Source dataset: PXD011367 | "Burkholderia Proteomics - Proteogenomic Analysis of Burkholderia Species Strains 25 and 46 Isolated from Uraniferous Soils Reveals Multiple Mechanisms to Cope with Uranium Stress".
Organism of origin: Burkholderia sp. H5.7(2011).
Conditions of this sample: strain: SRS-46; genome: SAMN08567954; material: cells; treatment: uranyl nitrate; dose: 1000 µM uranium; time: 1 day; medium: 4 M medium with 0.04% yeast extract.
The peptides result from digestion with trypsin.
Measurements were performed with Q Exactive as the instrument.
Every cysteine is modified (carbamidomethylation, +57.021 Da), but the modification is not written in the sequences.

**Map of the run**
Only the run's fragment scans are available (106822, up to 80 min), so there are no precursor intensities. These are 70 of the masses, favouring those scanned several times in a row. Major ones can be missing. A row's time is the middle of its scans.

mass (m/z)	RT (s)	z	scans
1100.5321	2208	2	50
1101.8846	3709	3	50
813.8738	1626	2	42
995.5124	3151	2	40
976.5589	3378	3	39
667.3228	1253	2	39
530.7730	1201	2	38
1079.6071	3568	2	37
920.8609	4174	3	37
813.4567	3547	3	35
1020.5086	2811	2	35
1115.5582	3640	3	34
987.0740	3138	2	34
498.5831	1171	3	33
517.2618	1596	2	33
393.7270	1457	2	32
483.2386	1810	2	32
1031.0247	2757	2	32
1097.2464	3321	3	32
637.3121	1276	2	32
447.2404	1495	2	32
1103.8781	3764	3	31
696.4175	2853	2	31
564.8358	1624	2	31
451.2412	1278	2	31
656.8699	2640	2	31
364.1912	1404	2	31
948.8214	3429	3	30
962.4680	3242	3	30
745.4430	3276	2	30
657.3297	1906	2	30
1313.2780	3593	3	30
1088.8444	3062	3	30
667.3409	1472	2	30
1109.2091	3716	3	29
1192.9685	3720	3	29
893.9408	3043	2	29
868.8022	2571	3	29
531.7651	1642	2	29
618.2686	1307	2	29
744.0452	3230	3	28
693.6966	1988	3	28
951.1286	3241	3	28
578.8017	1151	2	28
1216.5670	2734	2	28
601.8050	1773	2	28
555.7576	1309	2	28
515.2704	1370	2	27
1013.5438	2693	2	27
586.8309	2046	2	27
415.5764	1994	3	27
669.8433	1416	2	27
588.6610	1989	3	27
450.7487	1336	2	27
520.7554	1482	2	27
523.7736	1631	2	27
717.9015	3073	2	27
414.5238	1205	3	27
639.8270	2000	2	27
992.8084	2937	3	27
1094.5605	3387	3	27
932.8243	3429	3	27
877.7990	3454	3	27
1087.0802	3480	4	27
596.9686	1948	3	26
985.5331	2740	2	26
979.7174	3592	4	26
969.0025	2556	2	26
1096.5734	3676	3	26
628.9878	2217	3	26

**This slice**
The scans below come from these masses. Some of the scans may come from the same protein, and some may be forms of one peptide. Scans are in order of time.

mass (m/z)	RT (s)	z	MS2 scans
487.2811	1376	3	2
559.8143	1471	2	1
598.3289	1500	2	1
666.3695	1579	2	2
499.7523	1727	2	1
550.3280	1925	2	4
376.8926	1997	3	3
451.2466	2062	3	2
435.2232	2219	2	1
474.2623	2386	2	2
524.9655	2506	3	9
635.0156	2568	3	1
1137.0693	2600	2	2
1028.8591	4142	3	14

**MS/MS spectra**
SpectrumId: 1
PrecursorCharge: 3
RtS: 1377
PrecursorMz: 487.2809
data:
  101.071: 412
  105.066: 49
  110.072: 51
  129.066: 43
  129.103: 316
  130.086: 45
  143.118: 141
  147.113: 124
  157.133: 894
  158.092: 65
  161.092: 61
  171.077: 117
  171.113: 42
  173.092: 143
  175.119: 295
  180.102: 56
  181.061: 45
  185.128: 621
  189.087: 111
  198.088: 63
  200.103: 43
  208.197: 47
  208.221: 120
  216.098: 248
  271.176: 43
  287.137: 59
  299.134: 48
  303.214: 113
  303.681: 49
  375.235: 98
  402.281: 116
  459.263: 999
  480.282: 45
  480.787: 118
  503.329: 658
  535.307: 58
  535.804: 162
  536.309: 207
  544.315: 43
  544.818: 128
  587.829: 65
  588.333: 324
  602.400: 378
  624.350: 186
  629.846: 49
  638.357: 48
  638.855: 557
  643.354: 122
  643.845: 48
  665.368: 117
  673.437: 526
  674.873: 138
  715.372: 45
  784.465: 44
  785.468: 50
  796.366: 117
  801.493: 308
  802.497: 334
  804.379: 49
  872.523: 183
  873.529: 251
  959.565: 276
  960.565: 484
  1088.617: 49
ID: LATSQSAQAVTVRK - secure
Protein: a variant or close relative of Fused uroporphyrinogen-III synthase HemD/membrane protein HemX (DF015_17990, A0AB74D593, Burkholderia ubonensis)
Fragment annotation: 101.07 (Imm-Q) | 129.10 (y(1)-H2O) | 130.09 (y(1)-NH3) | 143.12 (AV-CO internal) | 147.11 (y(1)) | 157.13 (a(2)) | 161.09 (TS-CO internal) | 171.08 (TS-H2O internal) | 171.11 (AV internal) | 173.09 (AT internal) | 185.13 (b(2)) | 189.09 (TS internal) | 198.09 (SQ-H2O internal) | 200.10 (AQ internal) | 216.10 (SQ internal) | 287.14 (QSA internal) | 303.21 (y(2)) | 402.28 (y(3)) | 480.28 (y(9) 2+) | 503.33 (y(4)) | 535.31 (y(10)-H2O 2+) | 535.80 (y(10)-NH3 2+) | 536.31 (y(10)-NH3 2+ 13C) | 544.32 (y(10) 2+) | 587.83 (y(11) 2+) | 602.40 (y(5)) | 629.85 (y(12)-NH3 2+) | 638.36 (y(12) 2+) | 665.37 (y(13)-NH3 2+) | 673.44 (y(6)) | 784.47 (y(7)-NH3) | 801.49 (y(7)) | 872.52 (y(8)) | 959.57 (y(9))

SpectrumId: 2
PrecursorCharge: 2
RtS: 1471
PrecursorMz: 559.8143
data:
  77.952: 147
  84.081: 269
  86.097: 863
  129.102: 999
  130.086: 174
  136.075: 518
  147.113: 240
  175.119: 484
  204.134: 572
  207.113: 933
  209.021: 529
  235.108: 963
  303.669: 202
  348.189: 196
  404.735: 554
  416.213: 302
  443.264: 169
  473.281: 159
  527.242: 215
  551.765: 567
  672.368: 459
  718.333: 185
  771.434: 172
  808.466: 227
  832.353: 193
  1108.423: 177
ID: AYLVKQPDGK - secure
Protein: DNA topoisomerase (WK57_16015, A0AA40UZQ4, Burkholderia ubonensis)
Fragment annotation: 84.08 (Imm-K-NH3) | 86.10 (Imm-L/I) | 129.10 (y(1)-H2O) | 130.09 (y(1)-NH3) | 136.08 (Imm-Y) | 147.11 (y(1)) | 204.13 (y(2)) | 207.11 (a(2)) | 235.11 (b(2)) | 348.19 (b(3)) | 416.21 (y(4)) | 527.24 (y(5)-NH3) | 672.37 (y(6)) | 771.43 (y(7))

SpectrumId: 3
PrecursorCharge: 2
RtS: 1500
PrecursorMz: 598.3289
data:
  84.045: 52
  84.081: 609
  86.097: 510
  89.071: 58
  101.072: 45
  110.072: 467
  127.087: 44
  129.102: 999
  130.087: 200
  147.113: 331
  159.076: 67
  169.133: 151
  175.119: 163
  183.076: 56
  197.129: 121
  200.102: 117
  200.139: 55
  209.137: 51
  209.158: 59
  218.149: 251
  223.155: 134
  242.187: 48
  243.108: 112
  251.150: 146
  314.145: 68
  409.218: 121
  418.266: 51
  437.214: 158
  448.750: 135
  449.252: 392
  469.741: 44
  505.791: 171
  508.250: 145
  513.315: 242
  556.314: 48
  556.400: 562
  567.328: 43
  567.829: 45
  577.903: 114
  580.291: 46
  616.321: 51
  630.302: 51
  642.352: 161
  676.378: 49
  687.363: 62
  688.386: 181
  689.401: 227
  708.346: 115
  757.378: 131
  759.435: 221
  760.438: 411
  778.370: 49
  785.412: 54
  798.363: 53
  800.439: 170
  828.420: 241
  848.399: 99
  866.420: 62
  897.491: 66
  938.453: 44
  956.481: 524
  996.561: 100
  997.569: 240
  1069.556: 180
ID: ADLHAAQASLAK - secure
Protein: Fused uroporphyrinogen-III synthase HemD/membrane protein HemX (DF015_17990, A0AB74D593, Burkholderia ubonensis)
Fragment annotation: 84.05 (Imm-Q-NH3) | 84.08 (Imm-K-NH3) | 86.10 (Imm-L/I) | 101.07 (Imm-Q) | 110.07 (Imm-H) | 129.10 (y(1)-H2O) | 130.09 (y(1)-NH3) | 147.11 (y(1)) | 159.08 (a(2)) | 200.14 (y(2)-H2O) | 218.15 (y(2)) | 409.22 (a(4)) | 418.27 (y(4)) | 437.21 (b(4)) | 448.75 (y(9) 2+) | 508.25 (b(5)) | 759.44 (y(8))

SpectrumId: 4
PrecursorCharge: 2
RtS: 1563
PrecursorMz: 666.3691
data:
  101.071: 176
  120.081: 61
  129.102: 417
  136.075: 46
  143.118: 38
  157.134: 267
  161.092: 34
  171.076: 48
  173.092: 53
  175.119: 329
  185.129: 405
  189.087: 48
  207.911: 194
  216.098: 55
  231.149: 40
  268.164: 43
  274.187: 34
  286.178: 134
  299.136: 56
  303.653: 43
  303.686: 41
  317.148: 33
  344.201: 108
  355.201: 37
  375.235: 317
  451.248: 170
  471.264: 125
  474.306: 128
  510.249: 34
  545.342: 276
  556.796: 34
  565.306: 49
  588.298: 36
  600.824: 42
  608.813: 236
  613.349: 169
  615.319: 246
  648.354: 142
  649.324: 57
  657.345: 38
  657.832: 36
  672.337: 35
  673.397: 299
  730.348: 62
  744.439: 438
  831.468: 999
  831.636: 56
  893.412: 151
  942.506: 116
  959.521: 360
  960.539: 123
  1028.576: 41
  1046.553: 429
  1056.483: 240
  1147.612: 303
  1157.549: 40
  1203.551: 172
Compared with scan 1, this peptide measures about 128.10 Da lighter. Shared peaks include scan 1's b(2). Shifted by that mass: scan 1's y(2) to 175.12 (y(1) here), y(3) to 274.19 (y(2) here), y(4) to 375.24 (y(3) here), y(5) to 474.31 (y(4) here), y(6) to 545.34 (y(5) here).
ID: LATSQSAQAVTVR - secure
Protein: a variant or close relative of Fused uroporphyrinogen-III synthase HemD/membrane protein HemX (DF015_17990, A0AB74D593, Burkholderia ubonensis)
Fragment annotation: 101.07 (Imm-Q) | 157.13 (a(2)) | 161.09 (TS-CO internal) | 171.08 (TS-H2O internal) | 173.09 (AT internal) | 175.12 (y(1)) | 185.13 (b(2)) | 189.09 (TS internal) | 216.10 (SQ internal) | 268.16 (b(3)-H2O) | 274.19 (y(2)) | 286.18 (b(3)) | 299.14 (TSQ-H2O internal) | 317.15 (TSQ internal) | 355.20 (b(4)-H2O) | 375.24 (y(3)) | 471.26 (y(9)-H2O 2+) | 474.31 (y(4)) | 545.34 (y(5)) | 565.31 (y(11)-H2O 2+) | 588.30 (b(6)) | 600.82 (y(12)-H2O 2+) | 673.40 (y(6)) | 744.44 (y(7)) | 831.47 (y(8)) | 942.51 (y(9)-NH3) | 959.52 (y(9)) | 1046.55 (y(10)) | 1147.61 (y(11))

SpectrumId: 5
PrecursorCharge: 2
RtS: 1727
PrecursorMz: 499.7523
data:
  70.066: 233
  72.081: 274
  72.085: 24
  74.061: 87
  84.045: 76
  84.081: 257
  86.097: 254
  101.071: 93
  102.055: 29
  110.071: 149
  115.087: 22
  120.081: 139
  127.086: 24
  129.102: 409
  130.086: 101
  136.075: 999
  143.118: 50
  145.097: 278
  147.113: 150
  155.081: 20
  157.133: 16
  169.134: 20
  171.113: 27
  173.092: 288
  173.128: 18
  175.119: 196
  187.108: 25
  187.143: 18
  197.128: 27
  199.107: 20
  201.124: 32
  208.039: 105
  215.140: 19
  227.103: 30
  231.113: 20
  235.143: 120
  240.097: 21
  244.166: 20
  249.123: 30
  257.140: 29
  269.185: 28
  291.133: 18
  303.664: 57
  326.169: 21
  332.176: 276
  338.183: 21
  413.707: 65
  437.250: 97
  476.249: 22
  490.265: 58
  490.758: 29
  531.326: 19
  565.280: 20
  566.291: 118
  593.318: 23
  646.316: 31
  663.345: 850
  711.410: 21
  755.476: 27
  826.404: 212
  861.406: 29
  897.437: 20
ID: TAYPEVYR - secure
Protein: Cytochrome C (VL15_25330, A0A0J5WKJ6, Burkholderia cepacia)
Fragment annotation: 70.07 (Imm-P) | 72.08 (Imm-V) | 74.06 (a(1)) | 84.05 (Imm-E-H2O) | 102.06 (Imm-E) | 136.08 (Imm-Y) | 145.10 (a(2)) | 155.08 (b(2)-H2O) | 173.09 (b(2)) | 175.12 (y(1)) | 199.11 (PE-CO internal) | 227.10 (PE internal) | 326.17 (PEV internal) | 332.18 (y(5) 2+) | 338.18 (y(2)) | 413.71 (y(6) 2+) | 437.25 (y(3)) | 566.29 (y(4)) | 646.32 (y(5)-NH3) | 663.35 (y(5)) | 826.40 (y(6)) | 897.44 (y(7))

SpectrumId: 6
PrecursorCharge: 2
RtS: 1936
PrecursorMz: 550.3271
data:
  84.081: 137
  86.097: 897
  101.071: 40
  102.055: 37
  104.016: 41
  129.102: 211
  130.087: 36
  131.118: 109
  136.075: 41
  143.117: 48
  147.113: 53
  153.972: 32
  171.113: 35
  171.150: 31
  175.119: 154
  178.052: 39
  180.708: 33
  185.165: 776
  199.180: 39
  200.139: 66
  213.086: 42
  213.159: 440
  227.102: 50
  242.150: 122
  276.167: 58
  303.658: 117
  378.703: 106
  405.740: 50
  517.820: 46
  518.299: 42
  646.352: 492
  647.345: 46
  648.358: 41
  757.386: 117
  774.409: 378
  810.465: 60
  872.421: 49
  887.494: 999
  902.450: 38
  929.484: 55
ID: VILQQEITR - secure
Protein: DNA topoisomerase (WK57_16015, A0AA40UZQ4, Burkholderia ubonensis)
Fragment annotation: 86.10 (Imm-L/I) | 101.07 (Imm-Q) | 102.06 (Imm-E) | 175.12 (y(1)) | 185.17 (a(2)) | 213.16 (b(2)) | 242.15 (LQ internal) | 276.17 (y(2)) | 378.70 (y(6)-H2O 2+) | 646.35 (y(5)) | 757.39 (y(6)-NH3) | 774.41 (y(6)) | 887.49 (y(7))

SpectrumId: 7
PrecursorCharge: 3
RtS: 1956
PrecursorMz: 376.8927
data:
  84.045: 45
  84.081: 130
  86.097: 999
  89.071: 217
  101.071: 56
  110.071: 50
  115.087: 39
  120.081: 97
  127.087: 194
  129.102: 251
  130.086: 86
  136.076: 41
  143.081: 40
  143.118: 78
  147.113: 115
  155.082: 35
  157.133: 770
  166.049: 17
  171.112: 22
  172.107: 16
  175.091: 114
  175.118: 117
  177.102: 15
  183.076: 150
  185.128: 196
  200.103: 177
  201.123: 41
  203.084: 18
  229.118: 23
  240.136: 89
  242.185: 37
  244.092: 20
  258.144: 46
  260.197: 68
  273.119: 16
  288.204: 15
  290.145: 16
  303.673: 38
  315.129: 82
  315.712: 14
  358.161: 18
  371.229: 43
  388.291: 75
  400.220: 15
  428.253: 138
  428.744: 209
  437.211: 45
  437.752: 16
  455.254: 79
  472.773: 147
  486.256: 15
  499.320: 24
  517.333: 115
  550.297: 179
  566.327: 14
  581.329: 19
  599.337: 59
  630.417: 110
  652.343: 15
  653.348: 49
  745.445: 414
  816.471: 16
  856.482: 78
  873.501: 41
ID: ALAQDIEKLK - secure
Protein: Fused uroporphyrinogen-III synthase HemD/membrane protein HemX (DF015_17990, A0AB74D593, Burkholderia ubonensis)
Fragment annotation: 84.05 (Imm-E-H2O) | 84.08 (Imm-K-NH3) | 86.10 (Imm-L/I) | 101.07 (Imm-Q) | 129.10 (y(1)-H2O) | 130.09 (y(1)-NH3) | 147.11 (y(1)) | 157.13 (a(2)) | 172.11 (AQ-CO internal) | 185.13 (b(2)) | 200.10 (AQ internal) | 201.12 (DI-CO internal) | 229.12 (DI internal) | 240.14 (EK-H2O internal) | 242.19 (y(2)-H2O) | 244.09 (QD internal) | 258.14 (EK internal) | 260.20 (y(2)) | 315.13 (AQD internal) | 315.71 (y(5) 2+) | 358.16 (DIE internal) | 371.23 (IEK internal) | 388.29 (y(3)) | 428.25 (y(7)-H2O 2+) | 428.74 (y(7)-NH3 2+) | 472.77 (y(8) 2+) | 486.26 (DIEK internal) | 499.32 (y(4)-H2O) | 517.33 (y(4)) | 630.42 (y(5)) | 745.45 (y(6)) | 856.48 (y(7)-NH3) | 873.50 (y(7))

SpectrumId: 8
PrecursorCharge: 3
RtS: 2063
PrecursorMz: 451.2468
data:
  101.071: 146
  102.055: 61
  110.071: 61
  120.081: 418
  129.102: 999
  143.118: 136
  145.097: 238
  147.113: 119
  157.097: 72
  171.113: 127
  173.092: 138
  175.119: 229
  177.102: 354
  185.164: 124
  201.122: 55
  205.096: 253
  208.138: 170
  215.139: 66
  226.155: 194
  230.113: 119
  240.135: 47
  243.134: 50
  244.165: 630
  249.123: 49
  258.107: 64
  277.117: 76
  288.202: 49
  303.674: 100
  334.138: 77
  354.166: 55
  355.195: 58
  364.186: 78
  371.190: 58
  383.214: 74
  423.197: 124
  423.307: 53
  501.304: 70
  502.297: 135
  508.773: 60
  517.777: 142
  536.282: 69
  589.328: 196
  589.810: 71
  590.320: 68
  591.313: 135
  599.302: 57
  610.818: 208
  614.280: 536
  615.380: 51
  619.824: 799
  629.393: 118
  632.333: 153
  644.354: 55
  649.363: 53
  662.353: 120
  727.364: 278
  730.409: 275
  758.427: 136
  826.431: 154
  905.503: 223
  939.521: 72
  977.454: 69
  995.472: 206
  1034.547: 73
ID: IGFEFEKKEPK - secure
Protein: DNA topoisomerase (WK57_16015, A0AA40UZQ4, Burkholderia ubonensis)
Fragment annotation: 102.06 (Imm-E) | 120.08 (Imm-F) | 129.10 (y(1)-H2O) | 143.12 (a(2)) | 147.11 (y(1)) | 171.11 (b(2)) | 226.16 (y(2)-H2O) | 244.17 (y(2)) | 334.14 (GFE internal) | 355.20 (y(3)-H2O) | 501.30 (y(4)) | 508.77 (y(8)-H2O 2+) | 517.78 (y(8) 2+) | 591.31 (y(9) 2+) | 610.82 (y(10)-H2O 2+) | 619.82 (y(10) 2+) | 629.39 (y(5)) | 758.43 (y(6)) | 905.50 (y(7)) | 1034.55 (y(8))
Probable co-eluting peptide: IGHDILITQNVK [z=3] - 423.20 (b(4)) | 536.28 (b(5)) | 589.33 (y(5)) | 649.36 (b(6))

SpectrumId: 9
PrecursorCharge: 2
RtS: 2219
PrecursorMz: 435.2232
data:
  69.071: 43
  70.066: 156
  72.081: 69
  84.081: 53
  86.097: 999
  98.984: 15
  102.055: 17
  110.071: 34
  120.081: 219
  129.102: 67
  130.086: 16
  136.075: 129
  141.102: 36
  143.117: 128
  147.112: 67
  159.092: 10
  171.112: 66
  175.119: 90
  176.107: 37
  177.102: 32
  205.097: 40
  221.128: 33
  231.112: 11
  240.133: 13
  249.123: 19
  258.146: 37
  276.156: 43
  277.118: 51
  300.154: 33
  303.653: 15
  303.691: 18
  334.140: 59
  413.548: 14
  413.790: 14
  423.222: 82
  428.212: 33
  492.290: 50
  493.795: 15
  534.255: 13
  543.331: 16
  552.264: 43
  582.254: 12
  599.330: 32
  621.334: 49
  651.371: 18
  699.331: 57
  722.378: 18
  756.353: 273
Relative to scan 8, the neutral mass is about 482.29 Da lighter. The peaks in common include that scan's b(2) and y(1). Moved by the same mass: that scan's y(7) to 423.22 (y(3) here), y(8) to 552.26 (y(4) here).
ID: IGFEFEK - secure
Protein: DNA topoisomerase (WK57_16015, A0AA40UZQ4, Burkholderia ubonensis)
Fragment annotation: 84.08 (Imm-K-NH3) | 86.10 (Imm-L/I) | 102.06 (Imm-E) | 120.08 (Imm-F) | 129.10 (y(1)-H2O) | 130.09 (y(1)-NH3) | 143.12 (a(2)) | 147.11 (y(1)) | 171.11 (b(2)) | 177.10 (GF-CO internal) | 205.10 (GF internal) | 249.12 (FE-CO internal) | 258.15 (y(2)-H2O) | 276.16 (y(2)) | 277.12 (FE internal) | 334.14 (GFE internal) | 423.22 (y(3)) | 534.26 (y(4)-H2O) | 552.26 (y(4)) | 699.33 (y(5)) | 756.35 (y(6))

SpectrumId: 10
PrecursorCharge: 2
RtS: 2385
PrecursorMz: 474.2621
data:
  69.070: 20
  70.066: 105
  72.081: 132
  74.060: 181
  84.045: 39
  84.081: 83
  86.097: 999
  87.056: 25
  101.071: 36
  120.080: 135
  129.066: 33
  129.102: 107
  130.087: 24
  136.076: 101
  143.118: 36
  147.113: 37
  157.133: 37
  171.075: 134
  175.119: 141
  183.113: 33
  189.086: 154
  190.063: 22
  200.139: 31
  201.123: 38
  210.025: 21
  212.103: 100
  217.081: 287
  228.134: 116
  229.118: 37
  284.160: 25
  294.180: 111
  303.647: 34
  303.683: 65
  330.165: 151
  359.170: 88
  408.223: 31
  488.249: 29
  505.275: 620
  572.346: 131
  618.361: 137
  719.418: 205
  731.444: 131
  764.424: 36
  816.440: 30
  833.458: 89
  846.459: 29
ID: TDLLPNFK - secure
Protein: DNA topoisomerase (WK57_16015, A0AA40UZQ4, Burkholderia ubonensis)
Fragment annotation: 70.07 (Imm-P) | 74.06 (a(1)) | 84.08 (Imm-K-NH3) | 86.10 (Imm-L/I) | 87.06 (Imm-N) | 120.08 (Imm-F) | 129.10 (y(1)-H2O) | 130.09 (y(1)-NH3) | 147.11 (y(1)) | 189.09 (a(2)) | 201.12 (DL-CO internal) | 212.10 (PN internal) | 217.08 (b(2)) | 229.12 (DL internal) | 294.18 (y(2)) | 330.17 (b(3)) | 359.17 (PNF internal) | 408.22 (y(3)) | 488.25 (y(4)-NH3) | 505.28 (y(4)) | 618.36 (y(5)) | 731.44 (y(6))

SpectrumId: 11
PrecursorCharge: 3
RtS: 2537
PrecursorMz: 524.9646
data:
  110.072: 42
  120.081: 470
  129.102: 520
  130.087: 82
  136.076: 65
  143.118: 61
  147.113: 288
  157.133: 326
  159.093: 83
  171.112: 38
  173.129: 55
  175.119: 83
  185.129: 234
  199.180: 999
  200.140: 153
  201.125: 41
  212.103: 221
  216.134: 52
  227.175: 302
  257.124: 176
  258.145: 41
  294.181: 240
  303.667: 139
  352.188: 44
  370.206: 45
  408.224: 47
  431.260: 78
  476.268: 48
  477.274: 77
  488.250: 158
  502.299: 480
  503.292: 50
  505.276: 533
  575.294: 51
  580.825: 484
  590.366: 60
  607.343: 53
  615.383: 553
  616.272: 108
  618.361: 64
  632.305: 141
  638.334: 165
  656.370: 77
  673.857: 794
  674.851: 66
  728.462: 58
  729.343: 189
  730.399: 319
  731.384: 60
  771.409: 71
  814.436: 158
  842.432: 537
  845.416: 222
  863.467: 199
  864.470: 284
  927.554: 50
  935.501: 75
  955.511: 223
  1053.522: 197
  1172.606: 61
Against scan 10, this peptide measures about 625.36 Da heavier. The peaks in common include scan 10's y(1), y(2), y(3), y(4) and y(5). Moved by the same mass: scan 10's b(2) to 842.43 (b(8) here), b(3) to 955.51 (b(9) here).
ID: LLADGRTDLLPNFK - secure
Protein: DNA topoisomerase (WK57_16015, A0AA40UZQ4, Burkholderia ubonensis)
Fragment annotation: 120.08 (Imm-F) | 129.10 (y(1)-H2O) | 130.09 (y(1)-NH3) | 147.11 (y(1)) | 157.13 (LA-CO internal) | 185.13 (LA internal) | 199.18 (a(2)) | 212.10 (PN internal) | 227.18 (b(2)) | 294.18 (y(2)) | 408.22 (y(3)) | 488.25 (y(4)-NH3) | 505.28 (y(4)) | 580.83 (y(10) 2+) | 618.36 (y(5)) | 638.33 (y(11) 2+) | 673.86 (y(12) 2+) | 730.40 (y(13) 2+) | 814.44 (a(8)) | 842.43 (b(8)) | 955.51 (b(9))
Probable co-eluting peptide: SKMVEGVNILANAVK [z=3] - 216.13 (b(2)) | 431.26 (y(4)) | 502.30 (y(5)) | 615.38 (y(6)) | 632.31 (b(6)) | 728.46 (y(7)) | 845.42 (b(8))

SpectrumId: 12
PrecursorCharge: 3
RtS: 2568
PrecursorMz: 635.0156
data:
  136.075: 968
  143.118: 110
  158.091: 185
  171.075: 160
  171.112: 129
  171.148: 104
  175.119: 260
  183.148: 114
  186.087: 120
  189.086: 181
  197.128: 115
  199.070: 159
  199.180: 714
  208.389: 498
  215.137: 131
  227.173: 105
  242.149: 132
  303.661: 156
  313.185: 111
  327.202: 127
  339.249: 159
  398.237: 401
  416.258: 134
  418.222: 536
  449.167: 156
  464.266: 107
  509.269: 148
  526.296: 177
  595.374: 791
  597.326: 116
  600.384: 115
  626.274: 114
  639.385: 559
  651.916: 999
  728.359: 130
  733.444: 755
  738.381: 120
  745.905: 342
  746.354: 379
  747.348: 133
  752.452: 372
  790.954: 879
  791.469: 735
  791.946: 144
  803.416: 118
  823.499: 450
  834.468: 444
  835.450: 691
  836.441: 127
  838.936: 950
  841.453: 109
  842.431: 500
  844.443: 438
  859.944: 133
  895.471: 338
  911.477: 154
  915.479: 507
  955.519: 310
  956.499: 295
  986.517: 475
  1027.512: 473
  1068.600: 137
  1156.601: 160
Compared with scan 11, this peptide measures about 330.15 Da heavier. Recurring here: that scan's b(2), b(8) and b(9). Shifted by that mass, divided by the ion's charge: scan 11's y(3) to 738.38 (y(6) here), y(10) 2+ to 745.91 (y(13) 2+ here), y(11) 2+ to 803.42 (y(14) 2+ here), y(12) 2+ to 838.94 (y(15) 2+ here), y(13) 2+ to 895.47 (y(16) 2+ here).
ID: LLADGRTDLLPNFKSSR - secure
Protein: DNA topoisomerase (WK57_16015, A0AA40UZQ4, Burkholderia ubonensis)
Fragment annotation: 158.09 (y(1)-NH3) | 175.12 (y(1)) | 199.18 (a(2)) | 227.17 (b(2)) | 418.22 (y(7) 2+) | 526.30 (b(10)-NH3 2+) | 738.38 (y(6)) | 745.91 (y(13) 2+) | 803.42 (y(14) 2+) | 835.45 (y(7)) | 838.94 (y(15) 2+) | 842.43 (b(8)) | 895.47 (y(16) 2+) | 955.52 (b(9)) | 1068.60 (b(10))

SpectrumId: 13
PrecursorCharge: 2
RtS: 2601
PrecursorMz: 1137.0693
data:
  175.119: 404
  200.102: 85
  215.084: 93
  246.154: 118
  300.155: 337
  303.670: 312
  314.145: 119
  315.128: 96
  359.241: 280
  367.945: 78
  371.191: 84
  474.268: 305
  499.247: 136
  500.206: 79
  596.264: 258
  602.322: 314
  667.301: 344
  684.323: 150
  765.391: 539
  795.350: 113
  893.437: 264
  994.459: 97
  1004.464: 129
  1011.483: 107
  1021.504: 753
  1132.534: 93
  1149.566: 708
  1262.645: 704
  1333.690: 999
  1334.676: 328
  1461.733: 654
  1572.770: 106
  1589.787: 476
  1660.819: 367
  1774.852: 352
ID: LADAQNAQQALQQQYQDLAR - secure
Protein: Fused uroporphyrinogen-III synthase HemD/membrane protein HemX (DF015_17990, A0AB74D593, Burkholderia ubonensis)
Fragment annotation: 175.12 (y(1)) | 200.10 (AQ internal) | 246.15 (y(2)) | 300.16 (b(3)) | 314.15 (AQN internal) | 315.13 (DAQ internal) | 359.24 (y(3)) | 371.19 (b(4)) | 474.27 (y(4)) | 499.25 (b(5)) | 596.26 (b(6)-NH3) | 602.32 (y(5)) | 667.30 (b(7)-NH3) | 684.32 (b(7)) | 765.39 (y(6)) | 795.35 (b(8)-NH3) | 893.44 (y(7)) | 994.46 (b(10)-NH3) | 1004.46 (y(8)-NH3) | 1011.48 (b(10)) | 1021.50 (y(8)) | 1132.53 (y(9)-NH3) | 1149.57 (y(9)) | 1262.65 (y(10)) | 1333.69 (y(11)) | 1461.73 (y(12)) | 1572.77 (y(13)-NH3) | 1589.79 (y(13)) | 1660.82 (y(14)) | 1774.85 (y(15))

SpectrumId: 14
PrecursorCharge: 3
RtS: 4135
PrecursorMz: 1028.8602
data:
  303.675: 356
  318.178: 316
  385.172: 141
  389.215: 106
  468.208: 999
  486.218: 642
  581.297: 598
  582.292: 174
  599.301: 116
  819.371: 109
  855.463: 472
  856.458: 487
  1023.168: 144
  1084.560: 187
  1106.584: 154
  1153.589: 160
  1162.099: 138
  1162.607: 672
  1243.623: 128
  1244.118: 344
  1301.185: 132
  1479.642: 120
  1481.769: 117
ID: unassigned

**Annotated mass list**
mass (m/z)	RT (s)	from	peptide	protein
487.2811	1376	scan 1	LATSQSAQAVTVRK	a variant or close relative of Fused uroporphyrinogen-III synthase HemD/membrane protein HemX (A0AB74D593)
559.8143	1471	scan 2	AYLVKQPDGK	DNA topoisomerase (A0AA40UZQ4)
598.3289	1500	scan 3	ADLHAAQASLAK	Fused uroporphyrinogen-III synthase HemD/membrane protein HemX (A0AB74D593)
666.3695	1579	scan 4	LATSQSAQAVTVR	a variant or close relative of Fused uroporphyrinogen-III synthase HemD/membrane protein HemX (A0AB74D593)
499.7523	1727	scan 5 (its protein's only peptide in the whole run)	TAYPEVYR	Cytochrome C (A0A0J5WKJ6) (rests on one peptide)
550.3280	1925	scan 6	VILQQEITR	DNA topoisomerase (A0AA40UZQ4)
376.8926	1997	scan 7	ALAQDIEKLK	Fused uroporphyrinogen-III synthase HemD/membrane protein HemX (A0AB74D593)
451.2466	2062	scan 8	IGFEFEKKEPK	DNA topoisomerase (A0AA40UZQ4)
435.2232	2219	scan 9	IGFEFEK	DNA topoisomerase (A0AA40UZQ4)
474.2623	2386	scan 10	TDLLPNFK	DNA topoisomerase (A0AA40UZQ4)
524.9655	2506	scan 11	LLADGRTDLLPNFK	DNA topoisomerase (A0AA40UZQ4)
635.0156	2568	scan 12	LLADGRTDLLPNFKSSR	DNA topoisomerase (A0AA40UZQ4)
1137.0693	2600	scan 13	LADAQNAQQALQQQYQDLAR	Fused uroporphyrinogen-III synthase HemD/membrane protein HemX (A0AB74D593)
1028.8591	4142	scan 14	not assigned	-

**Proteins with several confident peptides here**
- Scans 1, 3, 4, 7 and 13: 5 peptides of Fused uroporphyrinogen-III synthase HemD/membrane protein HemX (DF015_17990, A0AB74D593, Burkholderia ubonensis) or of its close relatives.
- Scans 2, 6, 8, 9, 10, 11 and 12: 7 peptides of DNA topoisomerase (WK57_16015, A0AA40UZQ4, Burkholderia ubonensis). These scans cover residues 764-772, 778-794 and 801-821 of its 865 residues.